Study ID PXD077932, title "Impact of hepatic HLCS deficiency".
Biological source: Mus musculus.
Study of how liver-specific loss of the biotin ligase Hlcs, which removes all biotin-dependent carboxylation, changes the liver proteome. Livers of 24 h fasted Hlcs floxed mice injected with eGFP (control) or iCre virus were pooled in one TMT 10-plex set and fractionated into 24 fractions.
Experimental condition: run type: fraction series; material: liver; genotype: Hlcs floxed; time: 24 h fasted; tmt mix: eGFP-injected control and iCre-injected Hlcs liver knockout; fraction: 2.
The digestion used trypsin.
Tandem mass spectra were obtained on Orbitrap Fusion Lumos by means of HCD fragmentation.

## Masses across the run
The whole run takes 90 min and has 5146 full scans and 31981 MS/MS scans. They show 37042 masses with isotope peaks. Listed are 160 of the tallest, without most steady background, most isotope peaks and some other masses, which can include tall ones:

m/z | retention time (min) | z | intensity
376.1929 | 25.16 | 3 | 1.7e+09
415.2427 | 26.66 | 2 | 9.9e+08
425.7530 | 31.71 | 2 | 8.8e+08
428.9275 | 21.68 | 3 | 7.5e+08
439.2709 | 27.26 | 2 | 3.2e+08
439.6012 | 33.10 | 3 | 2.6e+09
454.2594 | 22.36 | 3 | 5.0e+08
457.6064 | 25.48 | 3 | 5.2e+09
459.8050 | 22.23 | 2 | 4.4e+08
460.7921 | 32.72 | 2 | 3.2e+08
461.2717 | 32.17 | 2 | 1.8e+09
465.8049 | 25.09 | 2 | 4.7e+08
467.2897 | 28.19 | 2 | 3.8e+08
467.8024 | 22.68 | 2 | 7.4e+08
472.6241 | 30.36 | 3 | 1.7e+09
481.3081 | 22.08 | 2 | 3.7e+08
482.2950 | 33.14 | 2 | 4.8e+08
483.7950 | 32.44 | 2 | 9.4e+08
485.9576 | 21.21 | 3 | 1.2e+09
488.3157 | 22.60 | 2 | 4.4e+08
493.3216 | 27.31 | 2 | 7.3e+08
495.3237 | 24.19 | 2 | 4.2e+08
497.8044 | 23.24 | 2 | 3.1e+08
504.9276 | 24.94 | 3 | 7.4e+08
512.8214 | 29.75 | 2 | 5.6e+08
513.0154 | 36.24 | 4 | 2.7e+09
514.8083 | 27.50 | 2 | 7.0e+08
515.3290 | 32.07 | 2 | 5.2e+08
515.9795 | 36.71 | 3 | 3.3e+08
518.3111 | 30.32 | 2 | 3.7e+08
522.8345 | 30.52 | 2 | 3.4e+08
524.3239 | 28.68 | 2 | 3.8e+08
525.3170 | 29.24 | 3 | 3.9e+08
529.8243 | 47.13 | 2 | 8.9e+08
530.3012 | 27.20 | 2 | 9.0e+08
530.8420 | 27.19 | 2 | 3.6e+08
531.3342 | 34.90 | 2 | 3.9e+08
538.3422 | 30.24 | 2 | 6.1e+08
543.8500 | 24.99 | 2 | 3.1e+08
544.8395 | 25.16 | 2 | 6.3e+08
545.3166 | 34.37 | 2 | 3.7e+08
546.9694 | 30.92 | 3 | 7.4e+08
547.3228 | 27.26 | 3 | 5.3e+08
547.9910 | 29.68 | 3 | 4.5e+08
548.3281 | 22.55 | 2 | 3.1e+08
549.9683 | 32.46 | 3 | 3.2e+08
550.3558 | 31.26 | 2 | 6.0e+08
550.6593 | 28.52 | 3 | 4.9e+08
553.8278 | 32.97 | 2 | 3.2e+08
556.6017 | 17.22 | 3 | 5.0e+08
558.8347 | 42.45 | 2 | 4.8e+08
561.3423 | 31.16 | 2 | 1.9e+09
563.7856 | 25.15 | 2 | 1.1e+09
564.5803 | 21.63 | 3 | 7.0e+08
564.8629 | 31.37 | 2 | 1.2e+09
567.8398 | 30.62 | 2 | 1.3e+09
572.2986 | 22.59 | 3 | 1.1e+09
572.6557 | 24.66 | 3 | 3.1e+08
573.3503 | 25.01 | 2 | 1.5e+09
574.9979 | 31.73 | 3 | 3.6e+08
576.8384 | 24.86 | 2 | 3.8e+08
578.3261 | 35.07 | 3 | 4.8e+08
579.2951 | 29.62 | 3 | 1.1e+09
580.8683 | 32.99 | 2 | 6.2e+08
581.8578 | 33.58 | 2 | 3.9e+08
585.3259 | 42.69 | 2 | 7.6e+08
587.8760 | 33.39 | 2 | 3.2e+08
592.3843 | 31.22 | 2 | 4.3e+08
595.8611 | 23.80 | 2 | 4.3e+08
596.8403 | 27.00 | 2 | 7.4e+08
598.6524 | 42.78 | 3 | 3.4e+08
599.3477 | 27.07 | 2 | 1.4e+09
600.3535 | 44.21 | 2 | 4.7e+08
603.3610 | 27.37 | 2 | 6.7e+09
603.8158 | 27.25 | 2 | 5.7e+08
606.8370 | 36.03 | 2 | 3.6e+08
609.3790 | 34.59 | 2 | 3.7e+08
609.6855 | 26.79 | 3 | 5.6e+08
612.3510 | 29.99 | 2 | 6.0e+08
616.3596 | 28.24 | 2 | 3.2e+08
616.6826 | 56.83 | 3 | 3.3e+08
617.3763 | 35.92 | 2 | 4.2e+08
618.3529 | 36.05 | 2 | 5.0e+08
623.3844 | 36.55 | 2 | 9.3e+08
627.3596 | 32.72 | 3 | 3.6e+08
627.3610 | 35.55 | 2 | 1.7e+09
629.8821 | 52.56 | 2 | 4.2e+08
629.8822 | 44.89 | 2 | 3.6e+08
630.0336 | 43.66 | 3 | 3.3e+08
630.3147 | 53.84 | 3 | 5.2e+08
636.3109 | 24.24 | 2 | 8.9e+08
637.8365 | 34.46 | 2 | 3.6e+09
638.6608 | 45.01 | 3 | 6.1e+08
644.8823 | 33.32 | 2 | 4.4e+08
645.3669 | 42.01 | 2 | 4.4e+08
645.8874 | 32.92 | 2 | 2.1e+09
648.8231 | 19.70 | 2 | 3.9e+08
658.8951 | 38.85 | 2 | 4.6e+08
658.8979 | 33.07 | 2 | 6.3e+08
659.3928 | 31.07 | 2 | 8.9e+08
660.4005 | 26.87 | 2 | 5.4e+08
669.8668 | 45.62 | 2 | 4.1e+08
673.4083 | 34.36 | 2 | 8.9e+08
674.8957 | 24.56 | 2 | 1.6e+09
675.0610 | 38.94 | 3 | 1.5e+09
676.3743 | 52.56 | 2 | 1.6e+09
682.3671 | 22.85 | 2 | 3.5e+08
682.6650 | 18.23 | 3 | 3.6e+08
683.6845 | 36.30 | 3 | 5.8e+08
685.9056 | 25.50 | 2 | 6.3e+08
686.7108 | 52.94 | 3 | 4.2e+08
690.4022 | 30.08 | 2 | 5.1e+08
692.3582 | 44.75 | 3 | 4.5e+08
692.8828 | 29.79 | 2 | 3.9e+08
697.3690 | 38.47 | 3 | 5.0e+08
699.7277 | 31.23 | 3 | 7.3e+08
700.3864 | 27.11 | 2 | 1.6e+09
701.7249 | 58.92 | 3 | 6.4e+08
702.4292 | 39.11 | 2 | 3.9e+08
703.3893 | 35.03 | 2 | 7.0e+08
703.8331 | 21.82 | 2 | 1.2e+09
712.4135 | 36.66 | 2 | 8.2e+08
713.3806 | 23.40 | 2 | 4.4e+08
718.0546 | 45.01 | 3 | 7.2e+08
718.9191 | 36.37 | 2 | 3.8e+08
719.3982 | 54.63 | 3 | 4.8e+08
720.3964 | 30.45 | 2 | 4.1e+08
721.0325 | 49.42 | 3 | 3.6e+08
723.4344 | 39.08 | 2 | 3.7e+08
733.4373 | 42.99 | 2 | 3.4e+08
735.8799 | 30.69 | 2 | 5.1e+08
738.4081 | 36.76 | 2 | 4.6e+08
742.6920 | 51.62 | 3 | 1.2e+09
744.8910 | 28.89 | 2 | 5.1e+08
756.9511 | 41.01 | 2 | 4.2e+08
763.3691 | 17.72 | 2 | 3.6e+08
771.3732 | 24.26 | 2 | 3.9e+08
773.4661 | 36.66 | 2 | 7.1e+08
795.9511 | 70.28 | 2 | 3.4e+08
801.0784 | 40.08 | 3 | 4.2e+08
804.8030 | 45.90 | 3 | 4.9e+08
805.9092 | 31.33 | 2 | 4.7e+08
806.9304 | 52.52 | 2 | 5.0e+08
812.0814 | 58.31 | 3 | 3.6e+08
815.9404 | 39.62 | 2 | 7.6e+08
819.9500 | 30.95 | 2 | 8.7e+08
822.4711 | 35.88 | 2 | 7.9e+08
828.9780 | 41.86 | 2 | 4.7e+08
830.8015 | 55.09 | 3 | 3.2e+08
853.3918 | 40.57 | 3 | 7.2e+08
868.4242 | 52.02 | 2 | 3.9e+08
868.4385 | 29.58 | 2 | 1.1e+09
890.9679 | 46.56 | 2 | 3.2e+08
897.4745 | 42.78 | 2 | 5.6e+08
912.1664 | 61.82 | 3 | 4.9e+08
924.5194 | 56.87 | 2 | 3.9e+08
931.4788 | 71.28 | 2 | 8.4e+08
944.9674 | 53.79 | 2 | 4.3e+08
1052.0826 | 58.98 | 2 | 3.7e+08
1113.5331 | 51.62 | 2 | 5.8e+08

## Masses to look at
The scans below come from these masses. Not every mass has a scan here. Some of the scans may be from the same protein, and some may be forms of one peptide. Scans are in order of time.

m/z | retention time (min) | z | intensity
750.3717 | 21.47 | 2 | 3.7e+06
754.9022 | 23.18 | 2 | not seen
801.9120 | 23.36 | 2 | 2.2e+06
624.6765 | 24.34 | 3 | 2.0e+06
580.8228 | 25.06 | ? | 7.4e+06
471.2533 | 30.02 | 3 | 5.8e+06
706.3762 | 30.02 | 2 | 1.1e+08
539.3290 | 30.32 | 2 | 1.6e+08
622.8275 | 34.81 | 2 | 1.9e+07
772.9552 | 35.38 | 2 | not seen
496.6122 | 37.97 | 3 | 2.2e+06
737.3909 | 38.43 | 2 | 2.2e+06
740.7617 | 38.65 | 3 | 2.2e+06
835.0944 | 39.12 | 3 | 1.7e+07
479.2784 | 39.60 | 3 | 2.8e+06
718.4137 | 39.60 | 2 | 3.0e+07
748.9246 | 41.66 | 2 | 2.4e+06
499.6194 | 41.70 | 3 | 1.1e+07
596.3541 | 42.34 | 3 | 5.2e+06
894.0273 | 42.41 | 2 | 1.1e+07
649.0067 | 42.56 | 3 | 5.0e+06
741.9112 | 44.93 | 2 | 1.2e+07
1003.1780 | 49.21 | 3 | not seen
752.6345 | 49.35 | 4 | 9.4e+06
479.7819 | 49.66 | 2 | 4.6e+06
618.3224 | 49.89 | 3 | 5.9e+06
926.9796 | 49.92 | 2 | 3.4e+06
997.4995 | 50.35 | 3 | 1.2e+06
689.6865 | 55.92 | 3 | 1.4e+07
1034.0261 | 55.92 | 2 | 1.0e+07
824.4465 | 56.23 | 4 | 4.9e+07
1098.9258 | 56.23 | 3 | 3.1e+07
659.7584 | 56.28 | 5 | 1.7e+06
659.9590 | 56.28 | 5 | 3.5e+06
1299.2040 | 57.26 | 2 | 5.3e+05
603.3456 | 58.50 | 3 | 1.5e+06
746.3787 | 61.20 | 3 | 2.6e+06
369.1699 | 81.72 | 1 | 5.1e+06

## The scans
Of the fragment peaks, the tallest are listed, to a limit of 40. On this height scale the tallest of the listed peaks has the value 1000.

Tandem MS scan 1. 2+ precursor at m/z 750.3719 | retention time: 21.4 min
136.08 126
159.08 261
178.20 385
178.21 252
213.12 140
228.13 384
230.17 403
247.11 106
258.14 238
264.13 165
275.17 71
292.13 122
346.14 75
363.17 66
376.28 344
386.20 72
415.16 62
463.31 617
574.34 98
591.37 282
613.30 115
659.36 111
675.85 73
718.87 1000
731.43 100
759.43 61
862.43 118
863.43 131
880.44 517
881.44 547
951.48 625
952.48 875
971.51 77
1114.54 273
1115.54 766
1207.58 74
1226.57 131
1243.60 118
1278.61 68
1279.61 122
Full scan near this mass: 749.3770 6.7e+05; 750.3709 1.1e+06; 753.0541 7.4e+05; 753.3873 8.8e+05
Peak identities: 376.28 y1 | 463.31 y2 | 591.37 y3 | 880.44 y5 | 951.48 y6 | 1114.54 y7 | 159.08 b2 | 258.14 b3 | 386.20 b4 | 574.34 y3-NH3 | 862.43 y5-H2O | 363.17 QYA internal | 136.08 Y immonium | 230.17 whole tag | 863.43 y5-H2O M+1 | 881.44 y5 M+1
Best candidate: SAVQYAEC(cam)QSK(tmt)
Confidence in the match: very strong

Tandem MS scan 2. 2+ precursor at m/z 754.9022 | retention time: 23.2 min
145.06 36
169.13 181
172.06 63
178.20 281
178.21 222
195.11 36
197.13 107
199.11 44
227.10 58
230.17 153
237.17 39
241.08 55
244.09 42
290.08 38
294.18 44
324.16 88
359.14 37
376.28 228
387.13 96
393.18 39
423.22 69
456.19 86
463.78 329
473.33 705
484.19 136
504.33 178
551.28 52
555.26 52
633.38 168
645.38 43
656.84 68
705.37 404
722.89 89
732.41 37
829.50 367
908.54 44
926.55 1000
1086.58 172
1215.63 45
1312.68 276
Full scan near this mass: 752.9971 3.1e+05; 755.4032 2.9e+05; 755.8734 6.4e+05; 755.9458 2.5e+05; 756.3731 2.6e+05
Peak identities: 376.28 y1 | 504.33 y2 | 633.38 y3 | 829.50 y5 | 926.55 y6 | 463.78 y6 2+ | 1086.58 y7 | 1215.63 y8 | 1312.68 y9 | 656.84 y9 2+ | 705.37 y10 2+ | 197.13 b2 | 294.18 b3 | 423.22 b4 | 908.54 y6-H2O | 169.13 a2 | 195.11 PP internal | 199.11 PE-CO internal | 227.10 PE internal | 290.08 EC(cam) internal | 324.16 PPE internal | 387.13 PEC(cam) internal | 484.19 PPEC(cam) internal | 551.28 PPVEQ internal | 230.17 whole tag
Best candidate: VPPEC(cam)PPVEQK(tmt)
Confidence in the match: very strong

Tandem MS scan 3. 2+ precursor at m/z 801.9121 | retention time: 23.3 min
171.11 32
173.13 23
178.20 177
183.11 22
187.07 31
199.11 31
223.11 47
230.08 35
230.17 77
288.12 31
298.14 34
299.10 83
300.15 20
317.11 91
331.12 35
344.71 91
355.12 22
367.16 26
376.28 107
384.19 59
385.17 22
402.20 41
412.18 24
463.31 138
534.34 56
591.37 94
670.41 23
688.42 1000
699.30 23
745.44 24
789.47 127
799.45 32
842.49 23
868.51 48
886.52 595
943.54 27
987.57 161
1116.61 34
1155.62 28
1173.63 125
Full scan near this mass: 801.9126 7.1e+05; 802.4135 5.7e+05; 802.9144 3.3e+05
Peak identities: 376.28 y1 | 463.31 y2 | 534.34 y3 | 591.37 y4 | 688.42 y5 | 789.47 y6 | 886.52 y7 | 987.57 y8 | 1116.61 y9 | 1173.63 y10 | 230.08 b3 | 317.11 b4 | 670.41 y5-H2O | 868.51 y7-H2O | 1155.62 y10-H2O | 299.10 b4-H2O | 412.18 b5-H2O | 699.30 b8-H2O | 171.11 IG internal | 187.07 GE internal | 199.11 TP internal | 288.12 GET internal | 300.15 IGE internal | 385.17 GETP internal | 230.17 whole tag
Best candidate: GGDSIGETPTPGASK(tmt)
Confidence in the match: very strong

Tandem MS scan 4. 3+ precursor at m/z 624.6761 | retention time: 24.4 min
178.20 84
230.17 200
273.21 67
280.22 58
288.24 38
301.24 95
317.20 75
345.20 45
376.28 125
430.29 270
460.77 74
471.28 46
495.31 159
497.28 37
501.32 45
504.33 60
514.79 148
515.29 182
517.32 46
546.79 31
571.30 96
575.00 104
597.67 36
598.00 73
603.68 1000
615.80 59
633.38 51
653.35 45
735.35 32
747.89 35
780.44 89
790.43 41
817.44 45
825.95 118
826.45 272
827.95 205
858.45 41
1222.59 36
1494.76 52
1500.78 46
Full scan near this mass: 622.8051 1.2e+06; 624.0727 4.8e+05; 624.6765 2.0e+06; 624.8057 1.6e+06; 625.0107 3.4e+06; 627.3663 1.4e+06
Peak identities: 376.28 y1 | 504.33 y2 | 633.38 y3 | 780.44 y4 | 546.79 b5 2+ | 230.17 whole tag
Best candidate: (tmt)-K(tmt)M(ox)ENDFEQK(tmt)
Confidence in the match: strong

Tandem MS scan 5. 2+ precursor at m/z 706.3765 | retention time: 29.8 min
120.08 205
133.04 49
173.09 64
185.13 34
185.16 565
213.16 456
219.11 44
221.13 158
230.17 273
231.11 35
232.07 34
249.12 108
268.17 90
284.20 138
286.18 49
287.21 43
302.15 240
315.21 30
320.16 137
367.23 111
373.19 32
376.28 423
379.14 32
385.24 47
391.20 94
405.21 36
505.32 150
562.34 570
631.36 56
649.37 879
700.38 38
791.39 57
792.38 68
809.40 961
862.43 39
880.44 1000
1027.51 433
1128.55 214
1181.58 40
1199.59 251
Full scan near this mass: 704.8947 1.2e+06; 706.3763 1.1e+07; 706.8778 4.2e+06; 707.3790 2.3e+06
Peak identities: 376.28 y1 | 505.32 y2 | 562.34 y3 | 649.37 y4 | 809.40 y5 | 405.21 y5 2+ | 880.44 y6 | 1027.51 y7 | 1128.55 y8 | 1199.59 y9 | 213.16 b2 | 284.20 b3 | 385.24 b4 | 631.36 y4-H2O | 791.39 y5-H2O | 792.38 y5-NH3 | 862.43 y6-H2O | 1181.58 y9-H2O | 367.23 b4-H2O | 185.16 a2 | 173.09 AT internal | 185.13 IA internal | 219.11 FA internal | 221.13 TF-CO internal | 231.11 TF-H2O internal | 232.07 AC(cam) internal | 249.12 TF internal | 268.17 IAT-H2O internal | 286.18 IAT internal | 302.15 ATF-H2O internal | 320.16 ATF internal | 379.14 FAC(cam) internal | 391.20 ATFA internal | 120.08 F immonium | 133.04 C(cam) immonium | 230.17 whole tag
Best candidate: VIATFAC(cam)SGEK(tmt)
Confidence in the match: very strong

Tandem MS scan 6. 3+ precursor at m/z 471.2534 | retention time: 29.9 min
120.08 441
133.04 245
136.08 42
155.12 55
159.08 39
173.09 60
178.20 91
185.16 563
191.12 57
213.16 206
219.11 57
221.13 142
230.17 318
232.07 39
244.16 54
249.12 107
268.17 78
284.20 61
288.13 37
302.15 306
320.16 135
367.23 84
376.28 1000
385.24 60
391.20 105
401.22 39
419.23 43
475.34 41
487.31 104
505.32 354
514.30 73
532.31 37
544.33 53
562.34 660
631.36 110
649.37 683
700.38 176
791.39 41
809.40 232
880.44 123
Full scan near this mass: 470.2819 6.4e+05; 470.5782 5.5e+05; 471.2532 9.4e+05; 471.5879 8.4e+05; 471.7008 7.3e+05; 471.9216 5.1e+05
The same neutral mass as scan 5, at another charge and at about the same time. Recurring here: that scan's b3, b4, y1, y2, y3, y4, y5 and y6.
Peak identities: 376.28 y1 | 505.32 y2 | 562.34 y3 | 649.37 y4 | 809.40 y5 | 880.44 y6 | 213.16 b2 | 284.20 b3 | 385.24 b4 | 532.31 b5 | 487.31 y2-H2O | 244.16 y2-H2O 2+ | 544.33 y3-H2O | 631.36 y4-H2O | 791.39 y5-H2O | 367.23 b4-H2O | 514.30 b5-H2O | 185.16 a2 | 173.09 AT internal | 191.12 FA-CO internal | 219.11 FA internal | 221.13 TF-CO internal | 232.07 AC(cam) internal | 249.12 TF internal | 302.15 ATF-H2O internal | 320.16 ATF internal | 391.20 ATFA internal | 120.08 F immonium | 133.04 C(cam) immonium | 230.17 whole tag
Best candidate: VIATFAC(cam)SGEK(tmt)
Confidence in the match: very strong

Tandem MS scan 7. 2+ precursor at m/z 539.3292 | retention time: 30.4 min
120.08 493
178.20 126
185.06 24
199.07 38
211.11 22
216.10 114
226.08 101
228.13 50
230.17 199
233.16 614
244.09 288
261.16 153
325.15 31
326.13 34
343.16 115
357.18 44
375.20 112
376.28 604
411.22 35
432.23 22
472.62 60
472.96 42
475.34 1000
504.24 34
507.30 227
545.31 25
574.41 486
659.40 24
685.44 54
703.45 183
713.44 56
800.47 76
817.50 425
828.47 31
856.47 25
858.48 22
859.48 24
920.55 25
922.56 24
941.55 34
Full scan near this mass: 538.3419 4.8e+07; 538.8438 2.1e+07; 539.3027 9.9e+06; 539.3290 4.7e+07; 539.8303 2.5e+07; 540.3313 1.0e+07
Peak identities: 376.28 y1 | 475.34 y2 | 574.41 y3 | 703.45 y4 | 817.50 y5 | 261.16 b2 | 375.20 b3 | 504.24 b4 | 685.44 y4-H2O | 800.47 y5-NH3 | 233.16 a2 | 216.10 NE-CO internal | 226.08 NE-H2O internal | 228.13 IN internal | 244.09 NE internal | 325.15 NEV-H2O internal | 343.16 NEV internal | 357.18 INE internal | 120.08 F immonium | 230.17 whole tag
Best candidate: FINEVVK(tmt)
Confidence in the match: very strong

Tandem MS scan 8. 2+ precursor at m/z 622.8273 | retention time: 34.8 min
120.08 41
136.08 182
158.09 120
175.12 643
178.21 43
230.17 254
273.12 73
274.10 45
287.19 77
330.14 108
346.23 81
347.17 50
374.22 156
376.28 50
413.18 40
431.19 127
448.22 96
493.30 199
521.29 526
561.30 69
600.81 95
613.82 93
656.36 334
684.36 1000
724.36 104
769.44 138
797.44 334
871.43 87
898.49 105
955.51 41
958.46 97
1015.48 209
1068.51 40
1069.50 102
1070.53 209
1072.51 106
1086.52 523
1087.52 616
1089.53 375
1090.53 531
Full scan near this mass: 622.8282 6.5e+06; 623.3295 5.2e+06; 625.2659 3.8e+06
Peak identities: 175.12 y1 | 347.17 y3 | 448.22 y4 | 561.30 y5 | 724.36 y6 | 871.43 y7 | 958.46 y8 | 287.19 b1 | 374.22 b2 | 521.29 b3 | 684.36 b4 | 797.44 b5 | 898.49 b6 | 955.51 b7 | 1070.53 b8 | 158.09 y1-NH3 | 273.12 y2-NH3 | 330.14 y3-NH3 | 431.19 y4-NH3 | 346.23 a2 | 493.30 a3 | 656.36 a4 | 769.44 a5 | 613.82 precursor-H2O 2+ | 274.10 TGD internal | 120.08 F immonium | 136.08 Y immonium | 230.17 whole tag
Best candidate: (tmt)-GSFYITGDR
Confidence in the match: very strong

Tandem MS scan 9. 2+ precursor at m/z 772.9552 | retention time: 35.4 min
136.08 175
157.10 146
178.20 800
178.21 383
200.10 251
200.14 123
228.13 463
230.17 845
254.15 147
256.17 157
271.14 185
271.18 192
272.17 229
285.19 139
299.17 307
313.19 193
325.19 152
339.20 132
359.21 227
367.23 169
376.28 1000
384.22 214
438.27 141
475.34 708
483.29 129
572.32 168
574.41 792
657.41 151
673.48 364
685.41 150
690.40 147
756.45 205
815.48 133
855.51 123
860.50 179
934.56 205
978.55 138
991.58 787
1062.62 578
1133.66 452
Peak identities: 376.28 y1 | 690.40 y4 | 860.50 y6 | 359.21 b1 | 572.32 b3 | 685.41 b4 | 756.45 b5 | 855.51 b6 | 657.41 a4 | 230.17 whole tag
Best candidate: (tmt)-EVNLAVENAK(tmt)
Confidence in the match: very strong

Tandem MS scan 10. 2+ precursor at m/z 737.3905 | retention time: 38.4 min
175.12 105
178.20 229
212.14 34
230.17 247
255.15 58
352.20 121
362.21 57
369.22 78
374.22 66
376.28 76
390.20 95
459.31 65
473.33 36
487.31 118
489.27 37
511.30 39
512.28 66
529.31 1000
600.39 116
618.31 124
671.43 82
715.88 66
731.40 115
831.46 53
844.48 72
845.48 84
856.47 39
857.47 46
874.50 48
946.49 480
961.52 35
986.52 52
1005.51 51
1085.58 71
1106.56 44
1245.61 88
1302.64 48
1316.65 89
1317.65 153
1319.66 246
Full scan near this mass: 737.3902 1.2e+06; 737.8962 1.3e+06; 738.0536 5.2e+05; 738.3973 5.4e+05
Peak identities: 175.12 y1 | 369.22 y3 | 856.47 y7 | 390.20 b1 | 489.27 b2 | 618.31 b3 | 731.40 b4 | 844.48 b5 | 255.15 y2-NH3 | 352.20 y3-NH3 | 362.21 a1 | 230.17 whole tag
Best candidate: (tmt)-C(cam)VEILC(cam)TPPR
Confidence in the match: very strong

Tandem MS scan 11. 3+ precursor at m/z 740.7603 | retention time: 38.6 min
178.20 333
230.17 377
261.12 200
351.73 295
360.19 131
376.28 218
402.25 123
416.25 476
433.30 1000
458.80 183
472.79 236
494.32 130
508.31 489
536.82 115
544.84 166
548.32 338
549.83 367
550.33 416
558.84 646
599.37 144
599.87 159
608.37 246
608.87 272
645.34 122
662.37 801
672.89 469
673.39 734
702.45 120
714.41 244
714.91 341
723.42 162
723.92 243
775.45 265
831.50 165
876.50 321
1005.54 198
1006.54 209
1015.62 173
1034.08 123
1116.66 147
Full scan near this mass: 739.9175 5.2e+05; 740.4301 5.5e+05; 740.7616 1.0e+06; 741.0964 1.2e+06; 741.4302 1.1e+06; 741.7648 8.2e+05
Peak identities: 376.28 y1 | 433.30 y2 | 548.32 y3 | 662.37 y4 | 775.45 y5 | 876.50 y6 | 1005.54 y7 | 702.45 b2 | 351.73 b2 2+ | 831.50 b3 | 416.25 b3 2+ | 472.79 b4 2+ | 1015.62 b5 | 508.31 b5 2+ | 1116.66 b6 | 558.84 b6 2+ | 608.37 b7 2+ | 672.89 b8 2+ | 723.42 b9 2+ | 645.34 y4-NH3 | 549.83 b6-H2O 2+ | 599.37 b7-H2O 2+ | 714.41 b9-H2O 2+ | 230.17 whole tag | 550.33 b6-H2O 2+ M+1 | 599.87 b7-H2O 2+ M+1 | 608.87 b7 2+ M+1 | 673.39 b8 2+ M+1 | 714.91 b9-H2O 2+ M+1 | 723.92 b9 2+ M+1 | 1006.54 y7 M+1
Best candidate: (tmt)-K(tmt)DEIATVETINN(deam)GK(tmt)
Confidence in the match: very strong

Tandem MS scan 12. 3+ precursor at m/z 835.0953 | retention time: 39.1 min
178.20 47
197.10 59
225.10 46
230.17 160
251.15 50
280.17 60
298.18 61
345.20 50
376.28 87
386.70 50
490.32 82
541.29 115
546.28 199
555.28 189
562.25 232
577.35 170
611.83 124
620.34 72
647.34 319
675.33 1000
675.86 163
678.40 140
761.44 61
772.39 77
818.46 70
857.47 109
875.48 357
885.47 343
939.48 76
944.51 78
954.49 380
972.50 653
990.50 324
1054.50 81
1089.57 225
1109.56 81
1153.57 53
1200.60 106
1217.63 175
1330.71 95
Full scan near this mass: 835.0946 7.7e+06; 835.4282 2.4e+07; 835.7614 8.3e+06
Peak identities: 376.28 y1 | 490.32 y2 | 577.35 y3 | 678.40 y4 | 939.48 y7 | 1054.50 y8 | 1153.57 y9 | 345.20 b1 | 562.25 b3 | 675.33 b4 | 772.39 b5 | 885.47 b6 | 972.50 b7 | 1109.56 b8 | 555.28 b8 2+ | 611.83 b9 2+ | 675.86 b10 2+ | 761.44 y5-CH4SO | 818.46 y6-CH4SO | 875.48 y7-CH4SO | 990.50 y8-CH4SO | 1089.57 y9-CH4SO | 1217.63 y10-CH4SO | 1330.71 y11-CH4SO | 954.49 b7-H2O | 546.28 b8-H2O 2+ | 647.34 a4 | 857.47 a6 | 944.51 a7 | 197.10 SH-CO internal | 225.10 SH internal | 251.15 HL internal | 280.17 PLS-H2O internal | 298.18 PLS internal | 230.17 whole tag
Best candidate: (tmt)-DC(cam)GIPLSHLQVDGGM(ox)TSNK(tmt)
Confidence in the match: very strong

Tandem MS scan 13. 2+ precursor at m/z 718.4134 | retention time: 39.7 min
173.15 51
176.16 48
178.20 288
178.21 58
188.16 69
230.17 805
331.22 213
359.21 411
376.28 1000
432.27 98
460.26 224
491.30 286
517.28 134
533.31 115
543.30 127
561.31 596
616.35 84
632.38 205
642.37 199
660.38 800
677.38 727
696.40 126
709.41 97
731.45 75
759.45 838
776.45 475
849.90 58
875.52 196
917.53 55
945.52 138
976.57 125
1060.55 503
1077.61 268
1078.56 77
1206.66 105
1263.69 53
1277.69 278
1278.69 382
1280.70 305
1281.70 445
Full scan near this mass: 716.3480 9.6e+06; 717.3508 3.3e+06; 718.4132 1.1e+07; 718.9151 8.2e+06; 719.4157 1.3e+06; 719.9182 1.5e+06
Peak identities: 376.28 y1 | 491.30 y2 | 677.38 y3 | 776.45 y4 | 875.52 y5 | 976.57 y6 | 1077.61 y7 | 359.21 b1 | 460.26 b2 | 561.31 b3 | 660.38 b4 | 759.45 b5 | 945.52 b6 | 1060.55 b7 | 543.30 b3-H2O | 642.37 b4-H2O | 331.22 a1 | 432.27 a2 | 533.31 a3 | 632.38 a4 | 731.45 a5 | 917.53 a6 | 709.41 precursor-H2O 2+ | 230.17 whole tag
Best candidate: (tmt)-ETTVVWDK(tmt)
Confidence in the match: very strong

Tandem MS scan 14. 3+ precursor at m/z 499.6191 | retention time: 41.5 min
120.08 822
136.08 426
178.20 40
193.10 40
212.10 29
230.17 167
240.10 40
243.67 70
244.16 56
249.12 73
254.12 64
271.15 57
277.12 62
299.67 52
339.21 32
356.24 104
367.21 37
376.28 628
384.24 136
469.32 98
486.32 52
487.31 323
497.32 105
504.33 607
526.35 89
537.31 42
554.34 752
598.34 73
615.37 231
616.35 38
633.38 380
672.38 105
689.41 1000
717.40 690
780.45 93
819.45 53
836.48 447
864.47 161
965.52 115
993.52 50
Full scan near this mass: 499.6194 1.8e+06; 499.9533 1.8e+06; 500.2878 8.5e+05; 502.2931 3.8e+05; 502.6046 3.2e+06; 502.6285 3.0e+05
Peak identities: 376.28 y1 | 504.33 y2 | 633.38 y3 | 780.45 y4 | 271.15 b2 | 384.24 b3 | 497.32 b4 | 554.34 b5 | 717.40 b6 | 864.47 b7 | 993.52 b8 | 486.32 y2-H2O | 487.31 y2-NH3 | 244.16 y2-NH3 2+ | 615.37 y3-H2O | 616.35 y3-NH3 | 254.12 b2-NH3 | 367.21 b3-NH3 | 537.31 b5-NH3 | 356.24 a3 | 469.32 a4 | 526.35 a5 | 689.41 a6 | 836.48 a7 | 965.52 a8 | 249.12 FE-CO internal | 277.12 FE internal | 120.08 F immonium | 136.08 Y immonium | 230.17 whole tag
Best candidate: RNIIGYFEQK(tmt)
Confidence in the match: very strong

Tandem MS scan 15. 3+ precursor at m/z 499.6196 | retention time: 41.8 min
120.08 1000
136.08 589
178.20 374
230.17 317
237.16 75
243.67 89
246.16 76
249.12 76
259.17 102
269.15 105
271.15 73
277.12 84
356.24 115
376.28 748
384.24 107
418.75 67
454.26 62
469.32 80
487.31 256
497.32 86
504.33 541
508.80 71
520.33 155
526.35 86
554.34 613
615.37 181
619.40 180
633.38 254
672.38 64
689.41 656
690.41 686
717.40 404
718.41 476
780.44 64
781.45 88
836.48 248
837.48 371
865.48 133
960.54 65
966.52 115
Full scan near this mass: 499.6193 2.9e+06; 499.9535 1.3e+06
The same precursor as scan 14 and at about the same time. Recurring here: that scan's b3, b4, b5, b6, y1, y2, y3 and y4.
Peak identities: 376.28 y1 | 504.33 y2 | 633.38 y3 | 780.44 y4 | 271.15 b2 | 384.24 b3 | 497.32 b4 | 554.34 b5 | 717.40 b6 | 487.31 y2-NH3 | 615.37 y3-H2O | 356.24 a3 | 469.32 a4 | 526.35 a5 | 689.41 a6 | 249.12 FE-CO internal | 277.12 FE internal | 120.08 F immonium | 136.08 Y immonium | 230.17 whole tag
Best candidate: RNIIGYFEQK(tmt)
Confidence in the match: very strong

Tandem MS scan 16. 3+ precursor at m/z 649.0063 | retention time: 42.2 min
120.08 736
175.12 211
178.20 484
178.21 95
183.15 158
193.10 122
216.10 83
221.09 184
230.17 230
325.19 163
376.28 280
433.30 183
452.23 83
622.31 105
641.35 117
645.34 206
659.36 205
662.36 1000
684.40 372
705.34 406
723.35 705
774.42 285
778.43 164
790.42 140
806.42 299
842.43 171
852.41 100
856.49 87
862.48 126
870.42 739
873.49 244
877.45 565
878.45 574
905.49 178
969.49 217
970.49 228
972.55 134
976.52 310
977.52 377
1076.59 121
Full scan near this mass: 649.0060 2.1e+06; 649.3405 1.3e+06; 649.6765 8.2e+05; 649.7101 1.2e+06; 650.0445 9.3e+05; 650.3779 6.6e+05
Peak identities: 175.12 y1 | 452.23 y3 | 662.36 y5 | 790.42 y6 | 877.45 y7 | 976.52 y8 | 622.31 b4 | 723.35 b5 | 870.42 b6 | 969.49 b7 | 645.34 y5-NH3 | 659.36 b5-CH4SO | 705.34 b5-H2O | 806.42 b6-CH4SO | 852.41 b6-H2O | 905.49 b7-CH4SO | 842.43 a6 | 216.10 SQ internal | 325.19 PLN internal | 120.08 F immonium | 230.17 whole tag | 878.45 y7 M+1 | 970.49 b7 M+1 | 977.52 y8 M+1
Best candidate: (tmt)-M(ox)STGTFVVSQPLNYR
Confidence in the match: very strong

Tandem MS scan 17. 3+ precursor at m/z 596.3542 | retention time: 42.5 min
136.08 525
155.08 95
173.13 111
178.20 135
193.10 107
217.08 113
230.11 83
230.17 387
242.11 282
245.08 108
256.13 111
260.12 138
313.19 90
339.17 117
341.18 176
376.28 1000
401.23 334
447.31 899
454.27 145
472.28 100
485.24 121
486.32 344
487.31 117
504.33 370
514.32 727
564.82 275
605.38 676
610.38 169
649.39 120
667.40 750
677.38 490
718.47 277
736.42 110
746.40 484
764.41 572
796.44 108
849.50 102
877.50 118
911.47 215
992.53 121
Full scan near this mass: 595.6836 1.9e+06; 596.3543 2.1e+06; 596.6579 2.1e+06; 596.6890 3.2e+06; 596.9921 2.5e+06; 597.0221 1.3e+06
Peak identities: 376.28 y1 | 504.33 y2 | 605.38 y3 | 718.47 y4 | 260.12 b3 | 472.28 b5 | 486.32 y2-H2O | 487.31 y2-NH3 | 649.39 y10-H2O 2+ | 242.11 b3-H2O | 341.18 b4-H2O | 454.27 b5-H2O | 256.13 PGT internal | 485.24 PGTTQ internal | 230.17 whole tag
Best candidate: TGTVLIPGTTQLTQK(tmt)
Confidence in the match: strong

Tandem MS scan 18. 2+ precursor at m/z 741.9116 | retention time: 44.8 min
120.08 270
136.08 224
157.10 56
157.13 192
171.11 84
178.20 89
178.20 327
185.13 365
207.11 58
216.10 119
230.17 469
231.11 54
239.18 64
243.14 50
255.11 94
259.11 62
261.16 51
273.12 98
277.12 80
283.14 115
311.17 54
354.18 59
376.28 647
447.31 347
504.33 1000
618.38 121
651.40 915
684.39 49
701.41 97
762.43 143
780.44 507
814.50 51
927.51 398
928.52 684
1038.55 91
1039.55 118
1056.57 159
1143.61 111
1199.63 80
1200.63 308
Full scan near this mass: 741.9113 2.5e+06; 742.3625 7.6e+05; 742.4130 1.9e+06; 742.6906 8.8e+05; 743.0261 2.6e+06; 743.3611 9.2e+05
Peak identities: 376.28 y1 | 447.31 y2 | 504.33 y3 | 651.40 y4 | 780.44 y5 | 927.51 y6 | 1199.63 y9 | 185.13 b2 | 762.43 y5-H2O | 1038.55 y7-NH3 | 157.13 a2 | 157.10 VG internal | 171.11 AV internal | 216.10 SQ internal | 255.11 GSQ-H2O internal | 259.11 FE-H2O internal | 273.12 GSQ internal | 277.12 FE internal | 120.08 F immonium | 230.17 whole tag | 1039.55 y7-NH3 M+1
Best candidate: LAVGSQFEFGAK(tmt)
Confidence in the match: very strong

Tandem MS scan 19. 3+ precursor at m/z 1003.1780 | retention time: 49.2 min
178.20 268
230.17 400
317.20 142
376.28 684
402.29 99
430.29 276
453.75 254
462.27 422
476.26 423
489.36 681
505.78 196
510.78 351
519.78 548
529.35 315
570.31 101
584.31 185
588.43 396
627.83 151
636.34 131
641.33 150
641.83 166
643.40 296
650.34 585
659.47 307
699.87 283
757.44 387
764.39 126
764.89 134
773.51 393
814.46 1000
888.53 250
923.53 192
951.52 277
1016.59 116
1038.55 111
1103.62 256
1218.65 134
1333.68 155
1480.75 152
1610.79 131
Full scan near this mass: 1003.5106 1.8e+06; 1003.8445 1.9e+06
Peak identities: 376.28 y1 | 489.36 y2 | 588.43 y3 | 659.47 y4 | 773.51 y5 | 888.53 y6 | 1016.59 y7 | 1103.62 y8 | 1218.65 y9 | 1333.68 y10 | 1480.75 y11 | 317.20 b1 | 430.29 b2 | 529.35 b3 | 643.40 b4 | 757.44 b5 | 814.46 b6 | 951.52 b7 | 476.26 b7 2+ | 1038.55 b8 | 519.78 b8 2+ | 650.34 b10 2+ | 699.87 b11 2+ | 764.39 b12 2+ | 510.78 b8-H2O 2+ | 584.31 b9-H2O 2+ | 641.33 b10-H2O 2+ | 641.83 b10-NH3 2+ | 402.29 a2 | 923.53 a7 | 230.17 whole tag | 764.89 b12 2+ M+1
Best candidate: (tmt)-SIVNNGHSFNVEFDDSQDNAVLK(tmt)
Confidence in the match: very strong

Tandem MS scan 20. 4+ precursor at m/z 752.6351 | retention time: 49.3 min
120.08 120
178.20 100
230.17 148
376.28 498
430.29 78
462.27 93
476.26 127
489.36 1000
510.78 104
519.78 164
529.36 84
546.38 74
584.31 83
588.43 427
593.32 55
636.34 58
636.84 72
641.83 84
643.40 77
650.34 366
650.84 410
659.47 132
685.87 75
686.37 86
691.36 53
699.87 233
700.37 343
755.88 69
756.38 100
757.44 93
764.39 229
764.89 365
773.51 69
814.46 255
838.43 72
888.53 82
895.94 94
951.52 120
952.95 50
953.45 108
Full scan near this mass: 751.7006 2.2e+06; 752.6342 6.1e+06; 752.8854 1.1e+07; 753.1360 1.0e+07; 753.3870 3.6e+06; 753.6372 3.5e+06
Same neutral mass as scan 19, at another charge and at about the same time. Shared peaks include that scan's b11 2+, b12 2+, y1, y2, y3, y4, y5 and y6.
Peak identities: 376.28 y1 | 489.36 y2 | 588.43 y3 | 659.47 y4 | 773.51 y5 | 888.53 y6 | 430.29 b2 | 529.36 b3 | 643.40 b4 | 757.44 b5 | 814.46 b6 | 951.52 b7 | 476.26 b7 2+ | 519.78 b8 2+ | 593.32 b9 2+ | 650.34 b10 2+ | 699.87 b11 2+ | 764.39 b12 2+ | 952.95 b15 2+ | 510.78 b8-H2O 2+ | 584.31 b9-H2O 2+ | 641.83 b10-NH3 2+ | 691.36 b11-NH3 2+ | 755.88 b12-NH3 2+ | 120.08 F immonium | 230.17 whole tag | 650.84 b10 2+ M+1 | 700.37 b11 2+ M+1 | 756.38 b12-NH3 2+ M+1 | 764.89 b12 2+ M+1 | 953.45 b15 2+ M+1
Best candidate: (tmt)-SIVNNGHSFNVEFDDSQDNAVLK(tmt)
Confidence in the match: very strong

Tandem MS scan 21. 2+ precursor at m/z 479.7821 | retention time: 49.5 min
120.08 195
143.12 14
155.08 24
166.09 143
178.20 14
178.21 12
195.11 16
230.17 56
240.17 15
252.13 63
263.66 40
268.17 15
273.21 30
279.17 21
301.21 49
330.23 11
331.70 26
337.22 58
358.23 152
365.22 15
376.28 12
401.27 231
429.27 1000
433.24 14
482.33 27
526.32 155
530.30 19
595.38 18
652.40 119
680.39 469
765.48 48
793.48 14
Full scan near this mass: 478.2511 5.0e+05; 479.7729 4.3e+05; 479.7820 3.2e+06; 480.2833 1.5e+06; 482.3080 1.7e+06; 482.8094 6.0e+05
Peak identities: 166.09 y1 | 279.17 y2 | 433.24 y4 | 530.30 y5 | 301.21 b1 | 358.23 b2 | 429.27 b3 | 526.32 b4 | 680.39 b6 | 793.48 b7 | 273.21 a1 | 330.23 a2 | 401.27 a3 | 652.40 a6 | 765.48 a7 | 155.08 PG internal | 195.11 PP internal | 252.13 PPG internal | 268.17 PGL internal | 365.22 PPGL internal | 120.08 F immonium | 230.17 whole tag
Best candidate: (tmt)-AGAPPGLF
Confidence in the match: very strong

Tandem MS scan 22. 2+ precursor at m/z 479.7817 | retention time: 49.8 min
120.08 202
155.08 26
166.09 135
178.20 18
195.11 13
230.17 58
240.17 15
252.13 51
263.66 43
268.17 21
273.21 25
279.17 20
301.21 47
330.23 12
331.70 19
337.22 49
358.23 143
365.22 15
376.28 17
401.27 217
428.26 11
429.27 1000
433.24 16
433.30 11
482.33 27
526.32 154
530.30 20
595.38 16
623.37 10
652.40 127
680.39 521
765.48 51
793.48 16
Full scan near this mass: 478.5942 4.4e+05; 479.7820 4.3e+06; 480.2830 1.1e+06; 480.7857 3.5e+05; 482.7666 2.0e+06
Same precursor as scan 21 and at about the same time. The peaks in common include that scan's b3, b4, b6, b7, y1, y2, y4 and y5.
Peak identities: 166.09 y1 | 279.17 y2 | 433.24 y4 | 530.30 y5 | 301.21 b1 | 358.23 b2 | 429.27 b3 | 526.32 b4 | 623.37 b5 | 680.39 b6 | 793.48 b7 | 273.21 a1 | 330.23 a2 | 401.27 a3 | 595.38 a5 | 652.40 a6 | 765.48 a7 | 155.08 PG internal | 195.11 PP internal | 252.13 PPG internal | 268.17 PGL internal | 365.22 PPGL internal | 120.08 F immonium | 230.17 whole tag
Best candidate: (tmt)-AGAPPGLF
Confidence in the match: very strong

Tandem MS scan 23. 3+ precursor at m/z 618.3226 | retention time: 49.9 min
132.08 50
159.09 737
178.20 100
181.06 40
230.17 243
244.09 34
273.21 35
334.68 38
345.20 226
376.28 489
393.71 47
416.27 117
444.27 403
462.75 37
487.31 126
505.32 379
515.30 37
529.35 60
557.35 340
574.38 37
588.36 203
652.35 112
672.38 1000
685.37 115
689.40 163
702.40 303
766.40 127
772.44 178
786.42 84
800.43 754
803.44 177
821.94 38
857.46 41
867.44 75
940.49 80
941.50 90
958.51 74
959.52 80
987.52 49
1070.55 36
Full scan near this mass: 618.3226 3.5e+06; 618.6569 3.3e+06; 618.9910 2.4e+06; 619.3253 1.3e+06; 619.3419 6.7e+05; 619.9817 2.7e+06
Peak identities: 376.28 y1 | 505.32 y2 | 652.35 y3 | 766.40 y4 | 867.44 y5 | 345.20 b1 | 444.27 b2 | 557.35 b3 | 672.38 b4 | 800.43 b5 | 487.31 y2-H2O | 588.36 y3-CH4SO | 702.40 y4-CH4SO | 803.44 y5-CH4SO | 416.27 a2 | 529.35 a3 | 772.44 a5 | 244.09 DQ internal | 159.09 W immonium | 230.17 whole tag
Best candidate: (tmt)-DVLDQWTNM(ox)EK(tmt)
Confidence in the match: very strong

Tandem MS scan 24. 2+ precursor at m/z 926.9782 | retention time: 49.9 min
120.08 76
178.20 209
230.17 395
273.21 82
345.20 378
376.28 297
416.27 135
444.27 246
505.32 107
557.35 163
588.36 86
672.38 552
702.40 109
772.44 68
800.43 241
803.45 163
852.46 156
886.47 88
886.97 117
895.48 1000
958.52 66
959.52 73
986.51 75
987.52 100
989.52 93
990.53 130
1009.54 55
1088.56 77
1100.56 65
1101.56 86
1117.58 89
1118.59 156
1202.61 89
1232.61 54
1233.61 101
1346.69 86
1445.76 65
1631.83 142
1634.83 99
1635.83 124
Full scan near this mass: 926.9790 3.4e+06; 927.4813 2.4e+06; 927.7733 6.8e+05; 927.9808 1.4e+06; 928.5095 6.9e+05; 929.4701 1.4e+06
Same neutral mass as scan 23, in a different charge state and at about the same time. The peaks in common include scan 23's b1, b2, b3, b4, b5, y1 and y2.
Peak identities: 376.28 y1 | 505.32 y2 | 345.20 b1 | 444.27 b2 | 557.35 b3 | 672.38 b4 | 800.43 b5 | 986.51 b6 | 588.36 y3-CH4SO | 702.40 y4-CH4SO | 803.45 y5-CH4SO | 989.52 y6-CH4SO | 1117.58 y7-CH4SO | 1232.61 y8-CH4SO | 416.27 a2 | 772.44 a5 | 958.52 a6 | 230.17 whole tag | 959.52 a6 M+1
Best candidate: (tmt)-DVLDQWTNM(ox)EK(tmt)
Confidence in the match: very strong

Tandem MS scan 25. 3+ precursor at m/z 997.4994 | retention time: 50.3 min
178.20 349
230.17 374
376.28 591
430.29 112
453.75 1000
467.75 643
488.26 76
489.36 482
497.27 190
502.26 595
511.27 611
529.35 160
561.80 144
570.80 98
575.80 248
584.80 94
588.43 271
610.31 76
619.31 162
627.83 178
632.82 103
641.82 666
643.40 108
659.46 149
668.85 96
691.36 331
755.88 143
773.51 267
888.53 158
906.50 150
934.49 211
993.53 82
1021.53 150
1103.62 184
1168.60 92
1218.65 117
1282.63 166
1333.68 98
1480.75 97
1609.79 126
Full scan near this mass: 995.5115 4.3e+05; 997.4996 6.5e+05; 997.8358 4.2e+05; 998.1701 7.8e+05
Relative to scan 20, the neutral mass is about 17.03 Da lighter. Shared peaks include scan 20's b3, b4, y1, y2, y3, y4, y5 and y6. Shifted by that mass, divided by the ion's charge: scan 20's b7 to 934.49, b7 2+ to 467.75, b8 2+ to 511.27, b9 2+ to 584.80, b10 2+ to 641.82.
Peak identities: 376.28 y1 | 489.36 y2 | 588.43 y3 | 659.46 y4 | 773.51 y5 | 888.53 y6 | 1103.62 y8 | 1218.65 y9 | 1333.68 y10 | 1480.75 y11 | 1609.79 y12 | 430.29 b2 | 529.35 b3 | 643.40 b4 | 934.49 b7 | 467.75 b7 2+ | 1021.53 b8 | 511.27 b8 2+ | 1168.60 b9 | 584.80 b9 2+ | 1282.63 b10 | 641.82 b10 2+ | 691.36 b11 2+ | 755.88 b12 2+ | 502.26 b8-H2O 2+ | 575.80 b9-H2O 2+ | 632.82 b10-H2O 2+ | 906.50 a7 | 993.53 a8 | 230.17 whole tag
Best candidate: (tmt)-SIVNN(-nh3)GHSFNVEFDDSQDNAVLK(tmt)
Confidence in the match: moderate

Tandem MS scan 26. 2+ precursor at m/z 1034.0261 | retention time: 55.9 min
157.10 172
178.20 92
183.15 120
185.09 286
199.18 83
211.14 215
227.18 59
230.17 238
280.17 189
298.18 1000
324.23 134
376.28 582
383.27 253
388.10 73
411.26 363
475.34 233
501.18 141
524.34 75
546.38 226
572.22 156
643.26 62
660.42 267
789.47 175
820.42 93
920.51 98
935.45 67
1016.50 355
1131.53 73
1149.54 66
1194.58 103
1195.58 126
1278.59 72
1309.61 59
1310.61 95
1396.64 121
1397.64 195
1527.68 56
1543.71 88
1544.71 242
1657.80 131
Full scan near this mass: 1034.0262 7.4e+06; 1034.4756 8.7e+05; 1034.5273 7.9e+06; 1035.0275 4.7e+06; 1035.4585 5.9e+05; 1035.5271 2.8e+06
Peak identities: 376.28 y1 | 475.34 y2 | 546.38 y3 | 660.42 y4 | 789.47 y5 | 920.51 y6 | 1194.58 y8 | 1309.61 y9 | 1396.64 y10 | 1543.71 y11 | 185.09 b2 | 298.18 b3 | 411.26 b4 | 524.34 b5 | 1278.59 b11 | 280.17 b3-H2O | 157.10 a2 | 383.27 a4 | 183.15 PL-CO internal | 199.18 LI-CO internal | 211.14 PL internal | 227.18 LI internal | 324.23 PLI internal | 230.17 whole tag | 1195.58 y8 M+1 | 1397.64 y10 M+1
Best candidate: SPLIIFSDC(cam)NMENAVK(tmt)
Confidence in the match: very strong

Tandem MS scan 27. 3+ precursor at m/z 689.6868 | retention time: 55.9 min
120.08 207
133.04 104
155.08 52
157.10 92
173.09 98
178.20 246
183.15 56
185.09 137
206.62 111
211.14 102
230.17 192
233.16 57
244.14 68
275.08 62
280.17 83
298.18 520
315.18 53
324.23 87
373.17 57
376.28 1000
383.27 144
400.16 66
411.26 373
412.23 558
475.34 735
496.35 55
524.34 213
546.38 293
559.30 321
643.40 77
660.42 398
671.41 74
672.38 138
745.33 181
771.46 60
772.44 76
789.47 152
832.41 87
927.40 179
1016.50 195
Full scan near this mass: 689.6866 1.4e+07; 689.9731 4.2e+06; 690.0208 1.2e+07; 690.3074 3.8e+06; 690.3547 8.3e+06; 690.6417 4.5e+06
The same neutral mass as scan 26, in a different charge state and at about the same time. Recurring here: that scan's b3, b4, b5, y1, y2, y3, y4 and y5.
Peak identities: 376.28 y1 | 475.34 y2 | 546.38 y3 | 660.42 y4 | 789.47 y5 | 185.09 b2 | 298.18 b3 | 411.26 b4 | 524.34 b5 | 671.41 b6 | 643.40 y4-NH3 | 771.46 y5-H2O | 772.44 y5-NH3 | 280.17 b3-H2O | 157.10 a2 | 383.27 a4 | 496.35 a5 | 183.15 PL-CO internal | 211.14 PL internal | 275.08 C(cam)N internal | 324.23 PLI internal | 120.08 F immonium | 133.04 C(cam) immonium | 230.17 whole tag
Best candidate: SPLIIFSDC(cam)NMENAVK(tmt)
Confidence in the match: very strong

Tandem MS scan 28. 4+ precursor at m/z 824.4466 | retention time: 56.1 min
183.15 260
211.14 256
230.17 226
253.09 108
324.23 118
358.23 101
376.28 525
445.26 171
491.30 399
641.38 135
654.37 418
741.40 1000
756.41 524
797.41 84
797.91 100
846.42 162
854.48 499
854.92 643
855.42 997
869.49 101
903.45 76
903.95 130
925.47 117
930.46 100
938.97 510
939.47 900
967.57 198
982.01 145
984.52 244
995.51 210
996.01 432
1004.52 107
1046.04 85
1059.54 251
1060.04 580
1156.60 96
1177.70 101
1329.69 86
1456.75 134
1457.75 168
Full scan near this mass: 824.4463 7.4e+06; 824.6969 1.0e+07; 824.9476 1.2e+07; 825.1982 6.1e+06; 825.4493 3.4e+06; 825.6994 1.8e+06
Peak identities: 376.28 y1 | 491.30 y2 | 654.37 y3 | 741.40 y4 | 854.48 y5 | 967.57 y6 | 1177.70 y8 | 358.23 b1 | 445.26 b2 | 641.38 b4 | 756.41 b5 | 869.49 b6 | 984.52 b7 | 1156.60 b9 | 1456.75 b12 | 797.41 b13 2+ | 854.92 b14 2+ | 903.45 b15 2+ | 938.97 b16 2+ | 995.51 b17 2+ | 1059.54 b18 2+ | 846.42 b14-NH3 2+ | 930.46 b16-NH3 2+ | 183.15 PL-CO internal | 211.14 PL internal | 253.09 HD internal | 324.23 PLL internal | 230.17 whole tag | 797.91 b13 2+ M+1 | 855.42 b14 2+ M+1 | 903.95 b15 2+ M+1 | 939.47 b16 2+ M+1 | 996.01 b17 2+ M+1 | 1060.04 b18 2+ M+1 | 1457.75 b12 M+1
Best candidate: (tmt)-QSPVDIDTATAQHDPALQPLLISYDK(tmt)
Confidence in the match: very strong

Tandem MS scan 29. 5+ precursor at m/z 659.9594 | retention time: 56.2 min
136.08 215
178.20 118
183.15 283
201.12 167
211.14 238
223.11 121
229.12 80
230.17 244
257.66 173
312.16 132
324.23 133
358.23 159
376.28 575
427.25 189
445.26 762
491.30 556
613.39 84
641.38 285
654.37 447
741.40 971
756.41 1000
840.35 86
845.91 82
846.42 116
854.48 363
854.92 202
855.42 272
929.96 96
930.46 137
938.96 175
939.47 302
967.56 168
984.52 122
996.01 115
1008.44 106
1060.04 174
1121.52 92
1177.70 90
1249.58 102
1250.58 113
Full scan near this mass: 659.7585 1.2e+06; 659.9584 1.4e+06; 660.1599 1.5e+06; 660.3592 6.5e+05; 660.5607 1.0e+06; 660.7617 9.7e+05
Peak identities: 376.28 y1 | 491.30 y2 | 654.37 y3 | 741.40 y4 | 854.48 y5 | 967.56 y6 | 1177.70 y8 | 358.23 b1 | 445.26 b2 | 641.38 b4 | 756.41 b5 | 984.52 b7 | 854.92 b14 2+ | 938.96 b16 2+ | 427.25 b2-H2O | 845.91 b14-H2O 2+ | 929.96 b16-H2O 2+ | 930.46 b16-NH3 2+ | 613.39 a4 | 183.15 PL-CO internal | 201.12 IS internal | 211.14 PL internal | 229.12 DI internal | 312.16 PVD internal | 324.23 PLL internal | 136.08 Y immonium | 230.17 whole tag | 846.42 b14-H2O 2+ M+1 | 855.42 b14 2+ M+1 | 939.47 b16 2+ M+1
Best candidate: (tmt)-QSPVDIDTATAQHDPALQPLLISYDK(tmt) picked at isotope +1
Confidence in the match: very strong

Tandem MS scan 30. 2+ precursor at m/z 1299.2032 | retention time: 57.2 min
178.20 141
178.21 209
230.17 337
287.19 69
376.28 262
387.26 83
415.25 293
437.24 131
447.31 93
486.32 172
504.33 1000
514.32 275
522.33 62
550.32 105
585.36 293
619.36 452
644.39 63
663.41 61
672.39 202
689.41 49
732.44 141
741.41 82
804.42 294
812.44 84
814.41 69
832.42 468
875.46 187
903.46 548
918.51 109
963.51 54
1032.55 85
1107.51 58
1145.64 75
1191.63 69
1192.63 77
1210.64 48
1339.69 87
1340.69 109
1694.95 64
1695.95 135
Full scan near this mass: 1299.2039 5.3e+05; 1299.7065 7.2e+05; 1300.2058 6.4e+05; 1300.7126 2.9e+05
Peak identities: 376.28 y1 | 447.31 y2 | 504.33 y3 | 619.36 y4 | 732.44 y5 | 918.51 y7 | 1032.55 y8 | 1145.64 y9 | 1694.95 y14 | 963.51 y16 2+ | 287.19 b1 | 415.25 b2 | 514.32 b3 | 585.36 b4 | 672.39 b5 | 832.42 b6 | 903.46 b7 | 1210.64 b10 | 1339.69 b11 | 814.41 b6-H2O | 1192.63 b10-H2O | 387.26 a2 | 486.32 a3 | 644.39 a5 | 804.42 a6 | 875.46 a7 | 437.24 PPLE internal | 550.32 PPLEI internal | 663.41 PPLEIL internal | 230.17 whole tag | 1340.69 b11 M+1
Best candidate: (tmt)-GQVASC(cam)APPLEILNGEIN(deam)GAK(tmt)
Confidence in the match: very strong

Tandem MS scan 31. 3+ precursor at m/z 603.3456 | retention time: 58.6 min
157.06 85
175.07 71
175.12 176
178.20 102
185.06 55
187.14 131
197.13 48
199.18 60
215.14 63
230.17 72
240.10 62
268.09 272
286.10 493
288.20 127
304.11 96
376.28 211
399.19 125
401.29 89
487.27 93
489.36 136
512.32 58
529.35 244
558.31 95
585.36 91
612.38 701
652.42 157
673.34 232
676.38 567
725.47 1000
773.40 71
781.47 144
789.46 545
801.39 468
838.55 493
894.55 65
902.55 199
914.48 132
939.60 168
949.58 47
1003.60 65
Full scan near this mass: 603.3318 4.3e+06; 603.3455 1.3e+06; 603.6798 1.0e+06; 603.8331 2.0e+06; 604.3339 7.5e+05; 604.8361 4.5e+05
Peak identities: 376.28 y1 | 489.36 y2 | 652.42 y3 | 781.47 y4 | 894.55 y5 | 487.27 b3 | 558.31 b4 | 673.34 b5 | 801.39 b6 | 914.48 b7 | 773.40 a6 | 230.17 whole tag
Best candidate: (tmt)-GAEADQIIEYLK(tmt)
Confidence in the match: very strong

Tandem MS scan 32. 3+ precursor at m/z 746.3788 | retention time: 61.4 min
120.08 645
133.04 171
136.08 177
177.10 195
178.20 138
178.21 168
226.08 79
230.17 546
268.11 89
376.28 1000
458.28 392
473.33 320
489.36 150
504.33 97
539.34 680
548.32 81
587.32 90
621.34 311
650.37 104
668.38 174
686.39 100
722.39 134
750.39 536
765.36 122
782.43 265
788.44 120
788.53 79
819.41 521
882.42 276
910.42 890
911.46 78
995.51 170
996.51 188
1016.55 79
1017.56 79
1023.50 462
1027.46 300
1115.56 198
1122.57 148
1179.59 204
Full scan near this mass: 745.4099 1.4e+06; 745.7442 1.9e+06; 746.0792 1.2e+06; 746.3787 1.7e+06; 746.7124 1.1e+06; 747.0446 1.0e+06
Peak identities: 376.28 y1 | 539.34 y2 | 668.38 y3 | 782.43 y4 | 911.46 y5 | 1115.56 y7 | 458.28 b2 | 621.34 b3 | 750.39 b4 | 910.42 b5 | 1023.50 b6 | 1122.57 b7 | 1179.59 b8 | 650.37 y3-H2O | 722.39 a4 | 882.42 a5 | 995.51 a6 | 120.08 F immonium | 133.04 C(cam) immonium | 136.08 Y immonium | 230.17 whole tag | 996.51 a6 M+1
Best candidate: (tmt)-LDYEC(cam)LVGFENEYK(tmt)
Confidence in the match: very strong

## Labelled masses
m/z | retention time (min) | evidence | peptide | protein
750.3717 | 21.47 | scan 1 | SAVQYAEC(cam)QSK(tmt) | Manba
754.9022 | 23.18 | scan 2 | VPPEC(cam)PPVEQK(tmt) | Manba
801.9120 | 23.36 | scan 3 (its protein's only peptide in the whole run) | GGDSIGETPTPGASK(tmt) | Sf3b1 (rests on one peptide)
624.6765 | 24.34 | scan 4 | (tmt)-K(tmt)M(ox)ENDFEQK(tmt) | Diaph1
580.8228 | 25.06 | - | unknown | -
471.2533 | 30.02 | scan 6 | VIATFAC(cam)SGEK(tmt) | Aldh9a1
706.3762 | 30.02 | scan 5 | VIATFAC(cam)SGEK(tmt) | Aldh9a1
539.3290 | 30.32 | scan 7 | FINEVVK(tmt) | Aldh9a1
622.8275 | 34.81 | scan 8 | (tmt)-GSFYITGDR | Acsm3
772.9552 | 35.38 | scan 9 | (tmt)-EVNLAVENAK(tmt) | Aldh9a1
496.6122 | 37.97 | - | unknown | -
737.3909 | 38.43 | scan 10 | (tmt)-C(cam)VEILC(cam)TPPR | Cfh
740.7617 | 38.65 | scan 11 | (tmt)-K(tmt)DEIATVETINN(deam)GK(tmt) | Aldh9a1
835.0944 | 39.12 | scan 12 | (tmt)-DC(cam)GIPLSHLQVDGGM(ox)TSNK(tmt) | Gk
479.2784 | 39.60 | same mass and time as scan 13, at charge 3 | (tmt)-ETTVVWDK(tmt) | Gk (or a close relative)
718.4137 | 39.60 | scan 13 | (tmt)-ETTVVWDK(tmt) | Gk (or a close relative)
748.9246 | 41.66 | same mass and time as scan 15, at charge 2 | RNIIGYFEQK(tmt) | Erp44
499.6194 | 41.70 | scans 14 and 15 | RNIIGYFEQK(tmt) | Erp44
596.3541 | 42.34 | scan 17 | TGTVLIPGTTQLTQK(tmt) | Acsm3
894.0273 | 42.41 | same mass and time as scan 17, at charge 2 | TGTVLIPGTTQLTQK(tmt) | Acsm3
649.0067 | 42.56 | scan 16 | (tmt)-M(ox)STGTFVVSQPLNYR | Aldh9a1
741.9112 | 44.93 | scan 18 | LAVGSQFEFGAK(tmt) | Cfh
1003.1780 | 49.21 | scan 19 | (tmt)-SIVNNGHSFNVEFDDSQDNAVLK(tmt) | Ca2
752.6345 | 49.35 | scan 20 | (tmt)-SIVNNGHSFNVEFDDSQDNAVLK(tmt) | Ca2
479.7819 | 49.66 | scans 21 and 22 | (tmt)-AGAPPGLF | Aldh9a1
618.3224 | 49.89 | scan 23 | (tmt)-DVLDQWTNM(ox)EK(tmt) | Acsm3
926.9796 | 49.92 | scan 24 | (tmt)-DVLDQWTNM(ox)EK(tmt) | Acsm3
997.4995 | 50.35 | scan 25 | (tmt)-SIVNN(-nh3)GHSFNVEFDDSQDNAVLK(tmt) (uncertain) | Ca2, if the peptide is right
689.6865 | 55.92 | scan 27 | SPLIIFSDC(cam)NMENAVK(tmt) | Aldh9a1
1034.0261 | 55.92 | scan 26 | SPLIIFSDC(cam)NMENAVK(tmt) | Aldh9a1
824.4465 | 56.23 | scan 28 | (tmt)-QSPVDIDTATAQHDPALQPLLISYDK(tmt) | Ca2
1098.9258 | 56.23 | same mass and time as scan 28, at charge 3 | (tmt)-QSPVDIDTATAQHDPALQPLLISYDK(tmt) | Ca2
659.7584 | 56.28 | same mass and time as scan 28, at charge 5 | (tmt)-QSPVDIDTATAQHDPALQPLLISYDK(tmt) | Ca2
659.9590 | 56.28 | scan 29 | (tmt)-QSPVDIDTATAQHDPALQPLLISYDK(tmt) picked at isotope +1 | Ca2
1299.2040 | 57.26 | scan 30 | (tmt)-GQVASC(cam)APPLEILNGEIN(deam)GAK(tmt) | Cfh
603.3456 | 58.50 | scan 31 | (tmt)-GAEADQIIEYLK(tmt) | Aimp1
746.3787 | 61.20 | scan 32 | (tmt)-LDYEC(cam)LVGFENEYK(tmt) | Cfh
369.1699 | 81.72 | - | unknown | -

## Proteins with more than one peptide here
- Scans 1 and 2: 2 peptides of Beta-mannosidase (Manba, Q8K2I4). These scans cover residues 146-156 and 163-173 of its 879 residues.
- Scans 5, 6, 7, 9, 11, 16, 21, 22, 26 and 27: 7 peptides of 4-trimethylaminobutyraldehyde dehydrogenase (Aldh9a1, Q9JLJ2). These scans cover residues 1-15, 39-59, 88-101, 199-206, 259-274 and 304-310 of its 494 residues.
- Scans 8, 17, 23 and 24: 3 peptides of Acyl-coenzyme A synthetase ACSM3, mitochondrial (Acsm3, Q3UNX5). These scans cover residues 57-67, 137-151 and 448-456 of its 580 residues.
- Scans 10, 18, 30 and 32: 4 peptides of Complement factor H (Cfh, P06909). These scans cover residues 98-109, 205-214, 532-545 and 624-644 of its 1234 residues.
- Scans 12 and 13: 2 peptides of Glycerol kinase (Gk, Q64516). These scans cover residues 95-102 and 420-438 of its 559 residues. 1 of the peptides could also come from a close relative.
- Scans 19, 20, 28 and 29: 2 peptides of Carbonic anhydrase 2 (Ca2, P00920). These scans cover residues 28-53 and 58-80 of its 260 residues. Scan 25 may belong here too.